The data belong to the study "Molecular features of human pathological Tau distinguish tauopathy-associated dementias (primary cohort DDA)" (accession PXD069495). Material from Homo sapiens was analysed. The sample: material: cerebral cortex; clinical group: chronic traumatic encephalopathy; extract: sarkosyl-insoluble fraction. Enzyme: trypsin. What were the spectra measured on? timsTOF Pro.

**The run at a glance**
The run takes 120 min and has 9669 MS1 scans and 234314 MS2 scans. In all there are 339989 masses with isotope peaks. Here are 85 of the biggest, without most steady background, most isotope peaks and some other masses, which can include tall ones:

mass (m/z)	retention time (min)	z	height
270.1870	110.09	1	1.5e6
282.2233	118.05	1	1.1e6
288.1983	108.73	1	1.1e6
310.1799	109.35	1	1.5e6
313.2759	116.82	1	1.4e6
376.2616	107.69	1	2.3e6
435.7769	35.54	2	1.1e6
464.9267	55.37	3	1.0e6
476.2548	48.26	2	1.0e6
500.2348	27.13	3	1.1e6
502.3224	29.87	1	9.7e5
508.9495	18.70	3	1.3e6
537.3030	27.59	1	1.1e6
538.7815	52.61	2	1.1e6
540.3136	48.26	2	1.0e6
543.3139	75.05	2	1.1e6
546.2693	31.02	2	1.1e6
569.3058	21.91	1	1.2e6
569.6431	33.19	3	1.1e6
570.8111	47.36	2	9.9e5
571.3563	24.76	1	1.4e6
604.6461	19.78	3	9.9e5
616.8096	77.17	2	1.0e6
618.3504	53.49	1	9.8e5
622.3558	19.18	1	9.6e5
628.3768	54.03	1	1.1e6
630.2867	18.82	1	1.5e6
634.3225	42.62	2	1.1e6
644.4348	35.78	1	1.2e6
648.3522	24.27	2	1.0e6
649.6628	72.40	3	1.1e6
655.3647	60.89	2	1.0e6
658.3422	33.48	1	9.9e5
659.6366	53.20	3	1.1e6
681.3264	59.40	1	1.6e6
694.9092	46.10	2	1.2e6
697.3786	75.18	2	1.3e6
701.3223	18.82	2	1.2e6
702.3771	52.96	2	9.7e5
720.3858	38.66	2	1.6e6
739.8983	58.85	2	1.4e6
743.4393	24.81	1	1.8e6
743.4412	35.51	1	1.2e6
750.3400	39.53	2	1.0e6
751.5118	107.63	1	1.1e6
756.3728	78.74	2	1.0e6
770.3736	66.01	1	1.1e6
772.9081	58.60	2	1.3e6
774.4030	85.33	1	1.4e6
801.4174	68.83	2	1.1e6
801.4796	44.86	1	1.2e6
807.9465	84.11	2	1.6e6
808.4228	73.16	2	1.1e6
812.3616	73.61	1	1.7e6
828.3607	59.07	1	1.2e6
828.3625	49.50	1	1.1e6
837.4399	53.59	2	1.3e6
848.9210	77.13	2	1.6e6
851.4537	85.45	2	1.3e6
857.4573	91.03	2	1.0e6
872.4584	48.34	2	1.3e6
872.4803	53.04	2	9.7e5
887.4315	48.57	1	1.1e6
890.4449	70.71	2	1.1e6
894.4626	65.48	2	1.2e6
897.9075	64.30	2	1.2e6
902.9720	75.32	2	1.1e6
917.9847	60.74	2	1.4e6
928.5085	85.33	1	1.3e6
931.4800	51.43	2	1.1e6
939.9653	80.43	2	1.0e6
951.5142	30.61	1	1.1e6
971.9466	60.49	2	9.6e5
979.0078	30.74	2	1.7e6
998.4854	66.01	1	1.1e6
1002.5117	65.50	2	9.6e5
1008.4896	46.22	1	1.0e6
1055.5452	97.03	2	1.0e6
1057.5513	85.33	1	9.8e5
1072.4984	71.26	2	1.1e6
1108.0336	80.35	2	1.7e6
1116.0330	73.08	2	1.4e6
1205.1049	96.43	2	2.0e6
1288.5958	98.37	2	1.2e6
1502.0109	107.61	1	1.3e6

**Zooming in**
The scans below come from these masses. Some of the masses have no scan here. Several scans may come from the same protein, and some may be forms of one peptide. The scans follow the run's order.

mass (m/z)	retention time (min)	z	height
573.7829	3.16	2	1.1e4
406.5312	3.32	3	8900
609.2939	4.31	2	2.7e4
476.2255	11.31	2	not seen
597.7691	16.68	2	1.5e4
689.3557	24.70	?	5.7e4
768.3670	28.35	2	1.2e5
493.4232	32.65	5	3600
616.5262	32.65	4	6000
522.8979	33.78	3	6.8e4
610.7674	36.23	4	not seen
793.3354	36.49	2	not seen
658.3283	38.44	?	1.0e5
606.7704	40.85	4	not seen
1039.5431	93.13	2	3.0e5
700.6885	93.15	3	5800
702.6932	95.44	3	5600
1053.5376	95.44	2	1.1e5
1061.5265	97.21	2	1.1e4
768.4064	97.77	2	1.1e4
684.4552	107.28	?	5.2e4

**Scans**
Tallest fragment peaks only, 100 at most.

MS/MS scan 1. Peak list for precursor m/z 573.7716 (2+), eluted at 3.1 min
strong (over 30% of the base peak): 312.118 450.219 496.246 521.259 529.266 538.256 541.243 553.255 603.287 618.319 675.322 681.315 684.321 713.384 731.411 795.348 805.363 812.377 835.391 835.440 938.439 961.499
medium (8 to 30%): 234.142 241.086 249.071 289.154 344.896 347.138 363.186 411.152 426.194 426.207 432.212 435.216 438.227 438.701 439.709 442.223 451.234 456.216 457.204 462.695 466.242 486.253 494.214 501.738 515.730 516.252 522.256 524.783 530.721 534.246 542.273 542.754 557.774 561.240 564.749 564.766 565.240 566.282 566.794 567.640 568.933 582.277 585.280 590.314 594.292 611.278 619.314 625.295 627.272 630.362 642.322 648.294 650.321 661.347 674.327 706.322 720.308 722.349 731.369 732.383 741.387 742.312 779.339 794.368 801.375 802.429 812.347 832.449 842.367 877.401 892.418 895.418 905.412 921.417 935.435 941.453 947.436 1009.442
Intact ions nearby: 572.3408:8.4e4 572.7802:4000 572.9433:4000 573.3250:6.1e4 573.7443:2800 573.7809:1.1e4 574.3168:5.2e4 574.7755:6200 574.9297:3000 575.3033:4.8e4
Candidate peptides:
  AHCIQQMTSK | 0.99
From: Septin-5 (SEPTIN5, Q99719)
Assigned peaks:
* 234.142 = y2
* 312.118 = b3
* 457.204 = b8++
* 466.242 = y4
* 538.256 = y9++
* 553.255 = b5
* 564.766 = prec-H2O++
* 594.292 = y5
* 681.315 = b6
* 722.349 = y6
* 812.347 = b7
* 835.440 = y7
* 921.417 = y8-NH3
* 938.439 = y8

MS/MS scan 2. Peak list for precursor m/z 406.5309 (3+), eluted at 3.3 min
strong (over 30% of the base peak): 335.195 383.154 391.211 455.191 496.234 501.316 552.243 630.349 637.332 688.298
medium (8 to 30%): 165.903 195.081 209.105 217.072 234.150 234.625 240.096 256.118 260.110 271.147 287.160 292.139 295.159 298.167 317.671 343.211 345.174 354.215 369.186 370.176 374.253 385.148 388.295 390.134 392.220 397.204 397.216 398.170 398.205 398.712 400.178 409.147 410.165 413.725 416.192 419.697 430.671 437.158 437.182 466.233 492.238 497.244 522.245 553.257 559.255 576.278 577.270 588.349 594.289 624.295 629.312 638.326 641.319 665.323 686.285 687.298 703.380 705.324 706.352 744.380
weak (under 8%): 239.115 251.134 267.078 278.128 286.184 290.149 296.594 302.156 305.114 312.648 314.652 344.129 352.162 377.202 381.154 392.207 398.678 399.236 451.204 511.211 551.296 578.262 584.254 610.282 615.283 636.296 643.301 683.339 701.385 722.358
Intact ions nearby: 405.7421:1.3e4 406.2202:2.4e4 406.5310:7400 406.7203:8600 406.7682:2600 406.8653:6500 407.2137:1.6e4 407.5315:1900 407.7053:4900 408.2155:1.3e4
Compared with scan 1, the neutral mass is about 71.04 Da heavier. The peaks in common include that scan's y4, y5 and y6. Shifted by that mass: that scan's b3 to 383.154, b5 to 624.295.
Candidate peptides:
  AHC[Propionamide]IQQMTSK | 0.99
From: Septin-5 (SEPTIN5, Q99719)
Assigned peaks:
* 209.105 = b2
* 312.648 = b5++
* 335.195 = y3
* 383.154 = b3
* 466.233 = y4
* 496.234 = b4
* 576.278 = y5-H2O
* 577.270 = y5-NH3
* 594.289 = y5
* 624.295 = b5
* 705.324 = y6-NH3
* 722.358 = y6

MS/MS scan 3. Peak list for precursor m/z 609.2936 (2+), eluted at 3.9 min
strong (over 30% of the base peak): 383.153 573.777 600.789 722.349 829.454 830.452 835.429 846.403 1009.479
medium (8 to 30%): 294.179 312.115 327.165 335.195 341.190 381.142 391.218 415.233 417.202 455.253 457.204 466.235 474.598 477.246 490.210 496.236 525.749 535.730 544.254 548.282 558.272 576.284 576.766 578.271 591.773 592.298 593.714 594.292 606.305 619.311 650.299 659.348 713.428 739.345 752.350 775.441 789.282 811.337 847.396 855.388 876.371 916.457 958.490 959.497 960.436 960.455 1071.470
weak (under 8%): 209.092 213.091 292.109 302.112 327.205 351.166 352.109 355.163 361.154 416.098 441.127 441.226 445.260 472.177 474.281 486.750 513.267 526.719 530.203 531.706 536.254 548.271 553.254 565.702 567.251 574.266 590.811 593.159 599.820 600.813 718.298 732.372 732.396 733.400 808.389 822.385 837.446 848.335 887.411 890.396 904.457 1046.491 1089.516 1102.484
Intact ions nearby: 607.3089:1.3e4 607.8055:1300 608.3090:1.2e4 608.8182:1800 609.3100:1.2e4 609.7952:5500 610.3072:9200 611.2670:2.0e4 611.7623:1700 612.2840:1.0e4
Same neutral mass as scan 2, at another charge. Shared peaks include that scan's b3, b4, y3, y4, y5 and y6.
Candidate peptides:
  AHC[Propionamide]IQQMTSK | 0.99
From: Septin-5 (SEPTIN5, Q99719)
Assigned peaks:
* 335.195 = y3
* 361.154 = int(QMT)
* 383.153 = b3
* 466.235 = y4
* 496.236 = b4
* 544.254 = int(C[Propionamide]IQQ)
* 553.254 = int(HC[Propionamide]IQ)
* 573.777 = y9++
* 576.284 = y5-H2O
* 594.292 = y5
* 600.789 = prec-NH3++
* 722.349 = y6
* 752.350 = b6
* 835.429 = y7
* 1009.479 = y8
* 1071.470 = b9
Probably co-isolated: EKEPIAASTNR/2 at m/z 608.32, with y5 548.282, y7 732.396, y8 829.454, y9 958.490

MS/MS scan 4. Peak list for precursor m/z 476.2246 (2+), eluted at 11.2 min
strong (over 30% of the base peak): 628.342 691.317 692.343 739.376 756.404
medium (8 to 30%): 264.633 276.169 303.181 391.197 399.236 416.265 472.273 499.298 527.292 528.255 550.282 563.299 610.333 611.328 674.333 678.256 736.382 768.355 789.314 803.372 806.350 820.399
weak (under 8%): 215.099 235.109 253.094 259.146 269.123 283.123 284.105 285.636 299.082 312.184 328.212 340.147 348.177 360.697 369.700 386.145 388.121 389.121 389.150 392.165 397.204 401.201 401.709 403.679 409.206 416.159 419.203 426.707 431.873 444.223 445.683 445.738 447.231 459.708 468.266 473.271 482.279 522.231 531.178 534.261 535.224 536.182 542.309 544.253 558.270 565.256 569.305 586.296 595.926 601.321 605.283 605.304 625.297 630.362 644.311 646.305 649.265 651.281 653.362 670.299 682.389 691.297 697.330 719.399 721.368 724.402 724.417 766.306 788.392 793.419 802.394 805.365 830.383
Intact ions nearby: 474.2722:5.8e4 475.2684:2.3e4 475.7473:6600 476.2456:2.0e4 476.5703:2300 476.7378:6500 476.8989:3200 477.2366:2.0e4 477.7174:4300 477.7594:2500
Candidate peptides:
  MQEM[Oxidation]LQR | 0.99
From: Septin-5 (SEPTIN5, Q99719)
Assigned peaks:
* 303.181 = y2
* 389.150 = b3
* 399.236 = y3-NH3
* 416.265 = y3
* 444.223 = prec-CH4SO++
* 499.298 = y4-CH4SO
* 536.182 = b4
* 563.299 = y4
* 628.342 = y5-CH4SO
* 649.265 = b5
* 674.333 = y5-H2O
* 692.343 = y5
* 756.404 = y6-CH4SO
* 802.394 = y6-H2O
* 803.372 = y6-NH3
* 820.399 = y6

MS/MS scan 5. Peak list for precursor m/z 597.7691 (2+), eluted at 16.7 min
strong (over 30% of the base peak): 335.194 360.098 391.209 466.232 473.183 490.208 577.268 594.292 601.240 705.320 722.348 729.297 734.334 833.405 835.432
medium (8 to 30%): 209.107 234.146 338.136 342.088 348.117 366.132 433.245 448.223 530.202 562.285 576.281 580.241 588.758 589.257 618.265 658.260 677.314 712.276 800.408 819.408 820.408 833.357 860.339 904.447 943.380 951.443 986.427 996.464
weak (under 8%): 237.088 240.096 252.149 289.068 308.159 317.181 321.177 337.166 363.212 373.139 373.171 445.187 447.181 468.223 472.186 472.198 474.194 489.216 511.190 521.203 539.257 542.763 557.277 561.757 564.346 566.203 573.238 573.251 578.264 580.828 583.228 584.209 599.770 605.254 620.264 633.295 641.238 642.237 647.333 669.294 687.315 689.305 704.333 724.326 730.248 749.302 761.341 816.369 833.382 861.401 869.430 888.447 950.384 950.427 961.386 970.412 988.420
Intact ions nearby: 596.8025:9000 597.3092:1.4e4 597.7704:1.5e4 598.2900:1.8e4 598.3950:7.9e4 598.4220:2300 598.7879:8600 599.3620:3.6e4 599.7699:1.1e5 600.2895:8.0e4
Relative to scan 2, the neutral mass is about 23.05 Da lighter. The peaks in common include that scan's y3, y4, y5 and y6. Shifted by that mass: that scan's b3 to 360.098, b4 to 473.183, b5 to 601.240.
Candidate peptides:
  AHC[Trioxidation]IQQMTSK | 0.90
From: Septin-5 (SEPTIN5, Q99719)
Assigned peaks:
* 234.146 = y2
* 317.181 = y3-H2O
* 335.194 = y3
* 342.088 = b3-H2O
* 360.098 = b3
* 445.187 = a4
* 448.223 = y4-H2O
* 466.232 = y4
* 472.186 = b8-H2O++
* 473.183 = b4
* 489.216 = int(QQMT)
* 521.203 = int(C[Trioxidation]IQQ)
* 530.202 = int(HC[Trioxidation]IQ)
* 576.281 = y5-H2O
* 577.268 = y5-NH3
* 583.228 = b5-H2O
* 584.209 = b5-NH3
* 588.758 = prec-H2O++
* 589.257 = prec-NH3++
* 594.292 = y5
* 601.240 = b5
* 704.333 = y6-H2O
* 705.320 = y6-NH3
* 712.276 = b6-NH3
* 722.348 = y6
* 729.297 = b6
* 835.432 = y7
* 860.339 = b7
* 943.380 = b8-H2O
* 961.386 = b8
* 986.427 = y8

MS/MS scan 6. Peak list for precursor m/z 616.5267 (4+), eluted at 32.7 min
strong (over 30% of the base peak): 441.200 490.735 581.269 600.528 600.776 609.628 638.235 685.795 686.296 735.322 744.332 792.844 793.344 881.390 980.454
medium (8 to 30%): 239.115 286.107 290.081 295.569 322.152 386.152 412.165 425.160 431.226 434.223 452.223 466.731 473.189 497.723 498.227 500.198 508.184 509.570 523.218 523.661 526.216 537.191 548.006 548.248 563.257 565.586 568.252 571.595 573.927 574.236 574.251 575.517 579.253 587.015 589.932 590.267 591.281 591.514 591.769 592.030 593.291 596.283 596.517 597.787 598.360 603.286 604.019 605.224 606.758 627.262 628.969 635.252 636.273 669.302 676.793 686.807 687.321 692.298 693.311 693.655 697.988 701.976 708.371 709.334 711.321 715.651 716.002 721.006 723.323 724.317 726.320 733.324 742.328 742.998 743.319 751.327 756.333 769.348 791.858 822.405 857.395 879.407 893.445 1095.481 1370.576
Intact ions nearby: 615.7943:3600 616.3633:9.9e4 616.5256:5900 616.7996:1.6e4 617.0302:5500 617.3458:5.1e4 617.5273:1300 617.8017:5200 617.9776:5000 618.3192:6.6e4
Candidate peptides:
  THM[Oxidation]HDLKDVTC[Propionamide]DVHYENYR | 0.99
From: Septin-5 (SEPTIN5, Q99719)
Assigned peaks:
* 239.115 = b2
* 290.081 = int(C[Propionamide]D)
* 322.152 = b3-CH4SO
* 386.152 = b3
* 441.200 = y6++
* 452.223 = y3
* 490.735 = y7++
* 497.723 = b8++
* 523.218 = b4
* 537.191 = int(HM[Oxidation]HD)
* 548.248 = y8++
* 563.257 = y4-H2O
* 571.595 = y13+++
* 573.927 = b14+++
* 574.236 = b5-CH4SO
* 581.269 = y4
* 597.787 = b10++
* 600.528 = prec-CH4SO++++
* 600.776 = prec-CH4SO++++ iso1
* 638.235 = b5
* 676.793 = y10-H2O++
* 685.795 = y10++
* 686.296 = y10++ iso1
* 687.321 = b6-CH4SO
* 693.311 = y16+++
* 723.323 = a6
* 726.320 = y5-H2O
* 733.324 = b12-H2O++
* 735.322 = y11++
* 742.328 = b12++
* 744.332 = y5
* 751.327 = b6
* 791.858 = b13++
* 792.844 = y12++
* 793.344 = y12++ iso1
* 879.407 = b7
* 881.390 = y6
* 980.454 = y7
* 1095.481 = y8
* 1370.576 = y10

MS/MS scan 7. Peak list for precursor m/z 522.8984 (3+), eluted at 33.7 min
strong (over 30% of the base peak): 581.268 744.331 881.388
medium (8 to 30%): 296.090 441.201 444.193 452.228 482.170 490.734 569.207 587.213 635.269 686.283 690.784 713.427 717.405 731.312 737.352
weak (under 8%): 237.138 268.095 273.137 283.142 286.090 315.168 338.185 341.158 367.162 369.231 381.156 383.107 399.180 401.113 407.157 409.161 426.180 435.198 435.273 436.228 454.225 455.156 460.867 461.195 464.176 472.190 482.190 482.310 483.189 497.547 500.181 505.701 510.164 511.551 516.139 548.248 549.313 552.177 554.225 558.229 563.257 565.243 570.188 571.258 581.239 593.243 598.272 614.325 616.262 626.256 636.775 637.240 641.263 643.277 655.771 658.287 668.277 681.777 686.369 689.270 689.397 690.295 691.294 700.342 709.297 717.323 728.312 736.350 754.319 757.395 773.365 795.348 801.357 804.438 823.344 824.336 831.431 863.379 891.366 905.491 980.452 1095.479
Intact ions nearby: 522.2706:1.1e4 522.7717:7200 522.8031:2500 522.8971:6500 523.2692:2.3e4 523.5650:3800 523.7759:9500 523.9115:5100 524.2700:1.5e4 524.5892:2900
Compared with scan 6, this peptide measures about 896.40 Da lighter. Shared peaks include scan 6's y4, y5, y6, y6++, y7, y7++, y8 and y8++.
Candidate peptides:
  DVT[Dehydrated]C[Propionamide]DVHYENYR | 0.55
  D[Dehydrated]VTC[Propionamide]DVHYENYR | 0.35
Too few site-determining ions to place the modification firmly.
From: Septin-5 (SEPTIN5, Q99719)
Assigned peaks (best match):
* 338.185 = y2
* 407.157 = int(YEN)
* 435.198 = y3-NH3
* 441.201 = y6++
* 444.193 = a4
* 452.228 = y3
* 472.190 = b4
* 490.734 = y7++
* 548.248 = y8++
* 558.229 = b9++
* 563.257 = y4-H2O
* 569.207 = b5-H2O
* 581.268 = y4
* 587.213 = b5
* 626.256 = y9-H2O++
* 635.269 = y9++
* 658.287 = a6
* 668.277 = b6-H2O
* 686.283 = b6
* 717.323 = y11-H2O++
* 744.331 = y5
* 795.348 = a7
* 823.344 = b7
* 863.379 = y6-H2O
* 881.388 = y6
* 980.452 = y7
* 1095.479 = y8

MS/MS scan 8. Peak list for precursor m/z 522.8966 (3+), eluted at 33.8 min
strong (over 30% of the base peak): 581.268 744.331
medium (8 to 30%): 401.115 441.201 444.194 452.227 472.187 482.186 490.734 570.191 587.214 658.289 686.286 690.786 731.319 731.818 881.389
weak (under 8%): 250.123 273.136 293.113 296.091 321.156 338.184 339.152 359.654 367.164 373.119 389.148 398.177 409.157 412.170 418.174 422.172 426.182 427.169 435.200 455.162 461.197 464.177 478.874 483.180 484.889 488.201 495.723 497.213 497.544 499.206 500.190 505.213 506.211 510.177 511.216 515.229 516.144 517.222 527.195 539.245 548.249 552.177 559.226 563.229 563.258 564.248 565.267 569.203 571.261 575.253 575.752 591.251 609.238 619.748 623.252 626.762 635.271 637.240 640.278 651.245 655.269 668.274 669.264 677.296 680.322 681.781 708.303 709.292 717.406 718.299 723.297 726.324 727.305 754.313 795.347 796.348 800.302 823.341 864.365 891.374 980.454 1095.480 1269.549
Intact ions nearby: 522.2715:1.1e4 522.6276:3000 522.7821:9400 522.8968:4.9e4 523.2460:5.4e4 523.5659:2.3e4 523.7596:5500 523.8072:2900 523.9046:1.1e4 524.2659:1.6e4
Against scan 6, the neutral mass is about 896.41 Da lighter. The peaks in common include scan 6's y4, y5, y6, y6++, y7, y7++, y8 and y8++.
Candidate peptides:
  DVT[Dehydrated]C[Propionamide]DVHYENYR | 0.60
  D[Dehydrated]VTC[Propionamide]DVHYENYR | 0.25
Too few site-determining ions to place the modification firmly.
From: Septin-5 (SEPTIN5, Q99719)
Assigned peaks (best match):
* 293.113 = int(YE)
* 321.156 = y2-NH3
* 338.184 = y2
* 373.119 = int(T[Dehydrated]C[Propionamide]D)
* 389.148 = int(C[Propionamide]DV)
* 412.170 = b7++
* 435.200 = y3-NH3
* 441.201 = y6++
* 444.194 = a4
* 452.227 = y3
* 472.187 = b4
* 490.734 = y7++
* 515.229 = int(DVHY)
* 517.222 = prec-NH3+++
* 539.245 = y8-H2O++
* 548.249 = y8++
* 563.258 = y4-H2O
* 564.248 = y4-NH3
* 569.203 = b5-H2O
* 581.268 = y4
* 587.214 = b5
* 626.762 = y9-NH3++
* 635.271 = y9++
* 658.289 = a6
* 668.274 = b6-H2O
* 686.286 = b6
* 726.324 = y11++
* 727.305 = y5-NH3
* 744.331 = y5
* 795.347 = a7
* 796.348 = a7 iso1
* 823.341 = b7
* 864.365 = y6-NH3
* 881.389 = y6
* 980.454 = y7
* 1095.480 = y8
* 1269.549 = y9

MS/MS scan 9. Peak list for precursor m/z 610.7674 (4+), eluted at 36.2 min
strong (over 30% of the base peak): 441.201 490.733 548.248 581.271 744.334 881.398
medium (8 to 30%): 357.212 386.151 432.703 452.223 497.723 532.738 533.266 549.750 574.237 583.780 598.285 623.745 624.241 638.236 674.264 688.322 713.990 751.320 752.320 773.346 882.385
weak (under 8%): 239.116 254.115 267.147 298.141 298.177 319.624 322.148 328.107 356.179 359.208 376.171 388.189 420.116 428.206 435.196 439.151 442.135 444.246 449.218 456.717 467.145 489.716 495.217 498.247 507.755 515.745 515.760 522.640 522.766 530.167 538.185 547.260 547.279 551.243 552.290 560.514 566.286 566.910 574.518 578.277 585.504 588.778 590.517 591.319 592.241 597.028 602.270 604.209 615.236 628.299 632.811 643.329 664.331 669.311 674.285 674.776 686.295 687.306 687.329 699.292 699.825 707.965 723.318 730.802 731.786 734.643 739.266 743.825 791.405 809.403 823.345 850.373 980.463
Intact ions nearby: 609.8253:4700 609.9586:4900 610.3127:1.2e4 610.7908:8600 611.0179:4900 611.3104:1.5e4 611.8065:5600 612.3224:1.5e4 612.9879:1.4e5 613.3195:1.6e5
Compared with scan 6, this peptide measures about 23.04 Da lighter. The peaks in common include scan 6's y3, y4, y5, y6, y6++, y7, y7++ and y8++. Shifted by that mass, divided by the ion's charge: scan 6's b12++ to 730.802, y10++ to 674.264.
Candidate peptides:
  THM[Oxidation]HDLKDVTC[Trioxidation]DVHYENYR | 0.90
From: Septin-5 (SEPTIN5, Q99719)
Assigned peaks:
* 239.116 = b2
* 319.624 = b5++
* 357.212 = int(DLK)
* 386.151 = b3
* 435.196 = y3-NH3
* 441.201 = y6++
* 444.246 = int(KDVT)
* 452.223 = y3
* 467.145 = int(DVTC[Trioxidation])
* 490.733 = y7++
* 497.723 = b8++
* 547.260 = b9++
* 548.248 = y8++
* 574.237 = b5-CH4SO
* 581.271 = y4
* 585.504 = y18++++
* 588.778 = b10-H2O++
* 615.236 = y9-NH3++
* 623.745 = y9++
* 638.236 = b5
* 674.264 = y10++
* 730.802 = b12++
* 734.643 = y17+++
* 744.334 = y5
* 751.320 = b6
* 881.398 = y6
* 980.463 = y7

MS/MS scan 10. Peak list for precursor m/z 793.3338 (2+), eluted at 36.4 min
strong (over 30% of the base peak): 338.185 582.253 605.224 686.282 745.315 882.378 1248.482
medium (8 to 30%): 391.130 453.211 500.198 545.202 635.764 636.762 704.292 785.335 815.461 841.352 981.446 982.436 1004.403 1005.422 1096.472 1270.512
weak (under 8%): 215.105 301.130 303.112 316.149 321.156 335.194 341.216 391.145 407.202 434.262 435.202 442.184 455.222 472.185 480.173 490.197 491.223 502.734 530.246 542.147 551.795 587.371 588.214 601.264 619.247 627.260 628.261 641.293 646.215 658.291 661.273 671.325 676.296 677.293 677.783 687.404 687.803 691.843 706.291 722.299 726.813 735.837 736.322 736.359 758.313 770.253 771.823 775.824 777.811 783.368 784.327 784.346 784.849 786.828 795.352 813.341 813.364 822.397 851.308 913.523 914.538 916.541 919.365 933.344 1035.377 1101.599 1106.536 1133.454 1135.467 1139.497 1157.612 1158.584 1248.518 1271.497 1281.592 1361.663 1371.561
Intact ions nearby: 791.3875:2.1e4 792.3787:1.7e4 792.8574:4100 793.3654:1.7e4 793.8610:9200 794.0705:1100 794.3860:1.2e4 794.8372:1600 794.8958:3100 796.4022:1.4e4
Candidate peptides:
  DVTC[Propionamide]DVHYEN[Deamidated]YR | 0.99
From: Septin-5 (SEPTIN5, Q99719)
Assigned peaks:
* 215.105 = b2
* 301.130 = int(HY)
* 316.149 = b3
* 321.156 = y2-NH3
* 338.185 = y2
* 391.130 = int(TC[Propionamide]D)
* 435.202 = y3-H2O
* 453.211 = y3
* 472.185 = b4-H2O
* 490.197 = b4
* 491.223 = y7++
* 545.202 = int(HYEN[Deamidated])
* 582.253 = y4
* 605.224 = b5
* 627.260 = y9-NH3++
* 635.764 = y9++
* 676.296 = a6
* 677.293 = y10-H2O++
* 677.783 = y10-NH3++
* 686.282 = y10++
* 704.292 = b6
* 706.291 = b11++
* 726.813 = y11-H2O++
* 745.315 = y5
* 784.327 = prec-H2O++
* 841.352 = b7
* 882.378 = y6
* 981.446 = y7
* 1004.403 = b8
* 1096.472 = y8
* 1133.454 = b9
* 1248.482 = b10
* 1270.512 = y9
* 1371.561 = y10

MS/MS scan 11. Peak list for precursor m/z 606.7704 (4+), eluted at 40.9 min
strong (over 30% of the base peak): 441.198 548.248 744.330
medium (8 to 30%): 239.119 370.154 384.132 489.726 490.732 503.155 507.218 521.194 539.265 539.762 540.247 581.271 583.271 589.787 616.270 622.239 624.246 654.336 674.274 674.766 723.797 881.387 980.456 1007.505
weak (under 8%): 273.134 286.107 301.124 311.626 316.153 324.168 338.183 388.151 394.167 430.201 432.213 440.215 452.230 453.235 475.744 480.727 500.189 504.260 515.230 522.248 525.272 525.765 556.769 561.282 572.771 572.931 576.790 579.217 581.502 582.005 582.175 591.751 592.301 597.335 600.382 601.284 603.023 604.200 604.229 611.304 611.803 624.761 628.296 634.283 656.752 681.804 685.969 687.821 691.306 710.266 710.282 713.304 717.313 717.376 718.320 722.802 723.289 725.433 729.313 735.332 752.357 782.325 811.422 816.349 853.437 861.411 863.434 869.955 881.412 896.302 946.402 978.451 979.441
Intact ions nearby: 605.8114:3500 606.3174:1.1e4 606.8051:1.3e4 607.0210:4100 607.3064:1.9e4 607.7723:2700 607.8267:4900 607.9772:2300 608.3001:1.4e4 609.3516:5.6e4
Compared with scan 9, this peptide measures about 15.99 Da lighter. The peaks in common include scan 9's y4, y5, y6, y6++, y7, y7++, y8++ and y10++. Shifted by that mass, divided by the ion's charge: that scan's b3 to 370.154, b5 to 622.239, b5++ to 311.626, b6 to 735.332, b8++ to 489.726.
Candidate peptides:
  THMHDLKDVTC[Trioxidation]DVHYENYR | 0.90
From: Septin-5 (SEPTIN5, Q99719)
Assigned peaks:
* 311.626 = b5++
* 316.153 = int(DVT)
* 338.183 = y2
* 370.154 = b3
* 384.132 = int(MHD)
* 432.213 = b7++
* 441.198 = y6++
* 452.230 = y3
* 480.727 = b8-H2O++
* 489.726 = b8++
* 490.732 = y7++
* 503.155 = int(C[Trioxidation]DVH)
* 507.218 = b4
* 515.230 = b13+++
* 521.194 = int(HMHD)
* 539.265 = b9++
* 539.762 = b9++ iso1
* 548.248 = y8++
* 581.271 = y4
* 581.502 = y18++++
* 589.787 = b10++
* 604.229 = b5-H2O
* 622.239 = b5
* 674.274 = y10++
* 717.313 = b6-H2O
* 722.802 = b12++
* 723.797 = y11++
* 729.313 = y17+++
* 735.332 = b6
* 744.330 = y5
* 863.434 = b7
* 881.387 = y6
* 978.451 = b8
* 980.456 = y7

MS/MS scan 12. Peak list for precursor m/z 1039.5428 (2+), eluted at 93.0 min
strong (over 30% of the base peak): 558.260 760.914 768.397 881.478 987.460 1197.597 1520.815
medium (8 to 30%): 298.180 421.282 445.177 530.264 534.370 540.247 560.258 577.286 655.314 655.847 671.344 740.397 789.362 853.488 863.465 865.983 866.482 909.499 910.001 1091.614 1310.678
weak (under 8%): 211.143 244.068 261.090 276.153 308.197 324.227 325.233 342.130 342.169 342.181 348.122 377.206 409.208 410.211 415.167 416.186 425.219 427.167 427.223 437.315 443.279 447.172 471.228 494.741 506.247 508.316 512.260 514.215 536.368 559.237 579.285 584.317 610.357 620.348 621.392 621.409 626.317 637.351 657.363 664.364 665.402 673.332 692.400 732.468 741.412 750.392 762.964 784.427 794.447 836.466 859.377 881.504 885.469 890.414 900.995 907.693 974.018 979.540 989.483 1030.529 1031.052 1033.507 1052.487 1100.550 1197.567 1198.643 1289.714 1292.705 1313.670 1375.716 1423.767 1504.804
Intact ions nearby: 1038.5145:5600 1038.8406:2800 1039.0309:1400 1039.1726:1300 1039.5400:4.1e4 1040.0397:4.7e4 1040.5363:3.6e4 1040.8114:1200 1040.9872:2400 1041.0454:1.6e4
Candidate peptides:
  MESPIPILPLPTPDAETEK | 0.99
From: Septin-5 (SEPTIN5, Q99719)
Assigned peaks:
* 211.143 = int(PI)
* 261.090 = b2
* 276.153 = y2
* 308.197 = int(PIP)
* 324.227 = int(IPI)
* 348.122 = b3
* 377.206 = y3
* 421.282 = int(PIPI)
* 427.167 = b4-H2O
* 437.315 = int(IPIL)
* 445.177 = b4
* 506.247 = y4
* 514.215 = int(PDAET)
* 530.264 = a5
* 540.247 = b5-H2O
* 558.260 = b5
* 560.258 = y5-NH3
* 577.286 = y5
* 655.314 = b6
* 655.847 = y12++
* 740.397 = a7
* 750.392 = b7-H2O
* 760.914 = y14++
* 768.397 = b7
* 789.362 = y7
* 853.488 = a8
* 863.465 = b8-H2O
* 865.983 = y16++
* 866.482 = y16++ iso1
* 881.478 = b8
* 890.414 = y8
* 900.995 = y17-NH3++
* 909.499 = y17++
* 910.001 = y17++ iso1
* 974.018 = y18++
* 987.460 = y9
* 1030.529 = prec-H2O++
* 1091.614 = b10
* 1100.550 = y10
* 1197.597 = y11
* 1289.714 = b12
* 1310.678 = y12
* 1423.767 = y13
* 1520.815 = y14

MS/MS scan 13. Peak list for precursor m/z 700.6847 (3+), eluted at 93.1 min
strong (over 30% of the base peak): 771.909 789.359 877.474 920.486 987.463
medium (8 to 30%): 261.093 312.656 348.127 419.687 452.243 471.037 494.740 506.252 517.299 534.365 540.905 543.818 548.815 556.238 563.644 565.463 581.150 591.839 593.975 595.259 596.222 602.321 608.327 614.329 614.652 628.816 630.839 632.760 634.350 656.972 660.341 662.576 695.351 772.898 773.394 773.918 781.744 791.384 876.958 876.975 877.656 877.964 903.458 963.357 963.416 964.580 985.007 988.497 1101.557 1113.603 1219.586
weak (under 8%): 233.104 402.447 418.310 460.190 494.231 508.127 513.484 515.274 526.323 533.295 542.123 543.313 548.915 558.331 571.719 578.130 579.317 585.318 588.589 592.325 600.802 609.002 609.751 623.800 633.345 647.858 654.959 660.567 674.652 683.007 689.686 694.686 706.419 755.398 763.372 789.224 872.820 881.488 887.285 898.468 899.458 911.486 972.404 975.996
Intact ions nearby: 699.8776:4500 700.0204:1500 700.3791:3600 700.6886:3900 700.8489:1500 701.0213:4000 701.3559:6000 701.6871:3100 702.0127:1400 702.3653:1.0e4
Candidate peptides: not identified

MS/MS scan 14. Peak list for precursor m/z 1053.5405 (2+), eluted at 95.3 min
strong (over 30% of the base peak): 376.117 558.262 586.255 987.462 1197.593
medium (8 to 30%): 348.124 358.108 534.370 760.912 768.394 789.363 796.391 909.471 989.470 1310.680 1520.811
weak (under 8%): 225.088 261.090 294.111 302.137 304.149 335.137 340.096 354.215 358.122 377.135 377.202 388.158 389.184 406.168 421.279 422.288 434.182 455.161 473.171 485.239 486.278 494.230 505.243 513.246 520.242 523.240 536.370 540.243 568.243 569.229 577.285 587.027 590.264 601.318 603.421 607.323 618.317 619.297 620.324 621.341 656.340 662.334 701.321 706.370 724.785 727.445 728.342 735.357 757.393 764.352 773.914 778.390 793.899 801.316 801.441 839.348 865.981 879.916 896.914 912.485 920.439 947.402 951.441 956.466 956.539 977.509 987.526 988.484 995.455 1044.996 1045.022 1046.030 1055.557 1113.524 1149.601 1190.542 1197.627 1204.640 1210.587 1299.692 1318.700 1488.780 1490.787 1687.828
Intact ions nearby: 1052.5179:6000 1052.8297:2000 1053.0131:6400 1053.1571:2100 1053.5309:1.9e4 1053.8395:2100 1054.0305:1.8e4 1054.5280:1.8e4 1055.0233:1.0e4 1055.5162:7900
Compared with scan 12, the neutral mass is about 28.00 Da heavier. Recurring here: scan 12's y5, y7, y9, y11, y12, y14, y14++ and y16++. Shifted by that mass: that scan's b3 to 376.117, b4 to 473.171, b5 to 586.255, b7 to 796.391, b8 to 909.471.
Candidate peptides:
  [Formyl]-MESPIPILPLPTPDAETEK | 0.65
  MES[Formyl]PIPILPLPTPDAETEK | 0.25
Too few site-determining ions to place the modification firmly.
From: Septin-5 (SEPTIN5, Q99719)
Assigned peaks (best match):
* 261.090 = a2
* 348.124 = a3
* 358.108 = b3-H2O
* 376.117 = b3
* 377.202 = y3
* 421.279 = int(PIPI)
* 455.161 = b4-H2O
* 473.171 = b4
* 494.230 = y9++
* 558.262 = a5
* 568.243 = b5-H2O
* 577.285 = y5
* 586.255 = b5
* 760.912 = y14++
* 768.394 = a7
* 778.390 = b7-H2O
* 789.363 = y7
* 796.391 = b7
* 865.981 = y16++
* 909.471 = b8
* 987.462 = y9
* 1045.022 = prec-NH3++
* 1197.593 = y11
* 1299.692 = b12-H2O
* 1310.680 = y12
* 1520.811 = y14

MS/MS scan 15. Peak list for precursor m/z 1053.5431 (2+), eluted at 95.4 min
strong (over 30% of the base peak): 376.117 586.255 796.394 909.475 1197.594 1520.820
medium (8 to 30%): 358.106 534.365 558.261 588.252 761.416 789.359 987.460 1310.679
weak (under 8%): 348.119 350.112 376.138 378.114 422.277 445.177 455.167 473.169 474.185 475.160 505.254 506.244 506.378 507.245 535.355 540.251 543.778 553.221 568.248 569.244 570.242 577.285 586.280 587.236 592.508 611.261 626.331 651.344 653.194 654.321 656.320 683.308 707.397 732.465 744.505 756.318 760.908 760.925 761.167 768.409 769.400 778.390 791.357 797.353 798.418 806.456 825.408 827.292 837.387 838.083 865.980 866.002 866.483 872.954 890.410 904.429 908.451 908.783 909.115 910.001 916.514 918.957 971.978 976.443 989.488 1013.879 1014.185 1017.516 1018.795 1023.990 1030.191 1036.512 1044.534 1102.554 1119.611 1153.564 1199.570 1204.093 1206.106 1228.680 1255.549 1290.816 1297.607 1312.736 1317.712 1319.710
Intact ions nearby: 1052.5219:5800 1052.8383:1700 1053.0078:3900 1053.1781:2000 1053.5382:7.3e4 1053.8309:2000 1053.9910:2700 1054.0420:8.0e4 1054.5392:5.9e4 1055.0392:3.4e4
Relative to scan 12, the neutral mass is about 28.00 Da heavier. Shared peaks include that scan's y7, y8, y9, y11, y12, y14, y14++ and y16++. Shifted by that mass: that scan's b3 to 376.117, b4 to 473.169, b5 to 586.255, b6 to 683.308, b7 to 796.394.
Candidate peptides:
  [Formyl]-MESPIPILPLPTPDAETEK | 0.90
From: Septin-5 (SEPTIN5, Q99719)
Assigned peaks:
* 348.119 = a3
* 358.106 = b3-H2O
* 376.117 = b3
* 445.177 = a4
* 473.169 = b4
* 506.244 = y4
* 534.365 = int(PIPIL)
* 558.261 = a5
* 568.248 = b5-H2O
* 577.285 = y5
* 586.255 = b5
* 683.308 = b6
* 760.908 = y14++
* 778.390 = b7-H2O
* 789.359 = y7
* 796.394 = b7
* 865.980 = y16++
* 866.483 = y16++ iso1
* 890.410 = y8
* 909.475 = b8
* 987.460 = y9
* 1044.534 = prec-H2O++
* 1119.611 = b10
* 1197.594 = y11
* 1310.679 = y12
* 1317.712 = b12
* 1520.820 = y14

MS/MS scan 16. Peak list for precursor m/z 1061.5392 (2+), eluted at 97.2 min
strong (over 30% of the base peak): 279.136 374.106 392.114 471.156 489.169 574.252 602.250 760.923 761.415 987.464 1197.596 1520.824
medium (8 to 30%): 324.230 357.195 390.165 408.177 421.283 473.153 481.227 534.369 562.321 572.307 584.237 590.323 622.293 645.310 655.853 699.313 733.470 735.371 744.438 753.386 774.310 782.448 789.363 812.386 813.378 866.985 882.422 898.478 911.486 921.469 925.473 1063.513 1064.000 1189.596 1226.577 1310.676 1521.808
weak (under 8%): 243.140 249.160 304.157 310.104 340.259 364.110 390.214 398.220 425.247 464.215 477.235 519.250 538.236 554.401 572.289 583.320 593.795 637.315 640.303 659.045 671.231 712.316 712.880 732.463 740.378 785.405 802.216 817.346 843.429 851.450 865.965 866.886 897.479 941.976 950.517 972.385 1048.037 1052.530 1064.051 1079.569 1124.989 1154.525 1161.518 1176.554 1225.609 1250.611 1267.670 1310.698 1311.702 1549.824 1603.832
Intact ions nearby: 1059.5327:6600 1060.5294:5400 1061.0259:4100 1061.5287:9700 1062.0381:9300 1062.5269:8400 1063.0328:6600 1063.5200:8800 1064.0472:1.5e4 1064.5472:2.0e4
Candidate peptides:
  [Formyl]-M[Oxidation]ESPIPILPLPTPDAETEK | 0.40
From: Septin-5 (SEPTIN5, Q99719), if the peptide is right
Assigned peaks:
* 324.230 = int(IPI)
* 374.106 = b3-H2O
* 392.114 = b3
* 421.283 = int(PIPI)
* 471.156 = b4-H2O
* 489.169 = b4
* 534.369 = int(PIPIL)
* 574.252 = a5
* 584.237 = b5-H2O
* 602.250 = b5
* 655.853 = y12++
* 699.313 = b6
* 760.923 = y14++
* 789.363 = y7
* 812.386 = b7
* 897.479 = a8
* 925.473 = b8
* 987.464 = y9
* 1052.530 = prec-H2O++
* 1197.596 = y11
* 1310.676 = y12
* 1520.824 = y14

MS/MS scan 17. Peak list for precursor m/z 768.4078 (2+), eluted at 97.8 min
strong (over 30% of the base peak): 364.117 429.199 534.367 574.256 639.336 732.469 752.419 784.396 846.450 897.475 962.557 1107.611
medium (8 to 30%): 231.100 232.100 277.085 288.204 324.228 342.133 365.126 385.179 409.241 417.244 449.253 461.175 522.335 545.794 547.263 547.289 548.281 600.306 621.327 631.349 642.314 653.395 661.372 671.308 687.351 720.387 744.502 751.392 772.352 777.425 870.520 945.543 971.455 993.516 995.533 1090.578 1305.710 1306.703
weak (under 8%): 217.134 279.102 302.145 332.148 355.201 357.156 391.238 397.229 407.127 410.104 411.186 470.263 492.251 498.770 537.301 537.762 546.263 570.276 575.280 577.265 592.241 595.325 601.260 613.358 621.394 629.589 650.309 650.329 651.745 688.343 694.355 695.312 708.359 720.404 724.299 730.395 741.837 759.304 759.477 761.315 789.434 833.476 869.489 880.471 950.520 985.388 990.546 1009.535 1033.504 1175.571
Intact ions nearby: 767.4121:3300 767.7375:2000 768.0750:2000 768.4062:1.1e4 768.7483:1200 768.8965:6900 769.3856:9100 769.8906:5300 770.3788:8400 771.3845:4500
Candidate peptides:
  M[Oxidation]ESPIPILPLPTPD | 0.99
From: Septin-5 (SEPTIN5, Q99719)
Assigned peaks:
* 231.100 = y2
* 277.085 = b2
* 324.228 = int(IPI)
* 332.148 = y3
* 364.117 = b3
* 411.186 = y4-H2O
* 429.199 = y4
* 461.175 = b4
* 534.367 = int(PIPIL)
* 546.263 = a5
* 574.256 = b5
* 621.327 = y6-H2O
* 639.336 = y6
* 671.308 = b6
* 752.419 = y7
* 784.396 = b7
* 833.476 = b8-CH4SO
* 897.475 = b8
* 962.557 = y9
* 1107.611 = b10
* 1305.710 = b12
* 1306.703 = b12 iso1

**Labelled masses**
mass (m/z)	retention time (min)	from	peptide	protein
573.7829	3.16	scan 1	AHCIQQMTSK	SEPTIN5
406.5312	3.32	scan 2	AHC[Propionamide]IQQMTSK	SEPTIN5
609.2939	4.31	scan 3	AHC[Propionamide]IQQMTSK	SEPTIN5
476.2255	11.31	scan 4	MQEM[Oxidation]LQR	SEPTIN5
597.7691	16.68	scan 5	AHC[Trioxidation]IQQMTSK	SEPTIN5
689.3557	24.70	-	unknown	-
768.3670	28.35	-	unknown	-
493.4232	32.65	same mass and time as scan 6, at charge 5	THM[Oxidation]HDLKDVTC[Propionamide]DVHYENYR	SEPTIN5
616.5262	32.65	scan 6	THM[Oxidation]HDLKDVTC[Propionamide]DVHYENYR	SEPTIN5
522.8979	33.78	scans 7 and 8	DVT[Dehydrated]C[Propionamide]DVHYENYR (site uncertain)	SEPTIN5
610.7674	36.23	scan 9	THM[Oxidation]HDLKDVTC[Trioxidation]DVHYENYR	SEPTIN5
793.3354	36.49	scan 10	DVTC[Propionamide]DVHYEN[Deamidated]YR	SEPTIN5
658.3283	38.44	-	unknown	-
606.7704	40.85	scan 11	THMHDLKDVTC[Trioxidation]DVHYENYR	SEPTIN5
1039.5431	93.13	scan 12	MESPIPILPLPTPDAETEK	SEPTIN5
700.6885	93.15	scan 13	unknown	-
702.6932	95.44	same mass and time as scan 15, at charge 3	[Formyl]-MESPIPILPLPTPDAETEK	SEPTIN5
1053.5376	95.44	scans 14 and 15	[Formyl]-MESPIPILPLPTPDAETEK	SEPTIN5
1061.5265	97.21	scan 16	[Formyl]-M[Oxidation]ESPIPILPLPTPDAETEK (only a guess)	SEPTIN5, if the peptide is right
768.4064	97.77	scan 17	M[Oxidation]ESPIPILPLPTPD	SEPTIN5
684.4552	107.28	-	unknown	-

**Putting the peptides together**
- Scans 1, 2, 3, 4, 5, 6, 7, 8, 9, 10, 11, 12, 14, 15 and 17: 6 peptides of Septin-5 (SEPTIN5, Q99719). These scans cover residues 290-318, 325-343 and 355-361 of its 369 residues. Scan 16 may belong here too.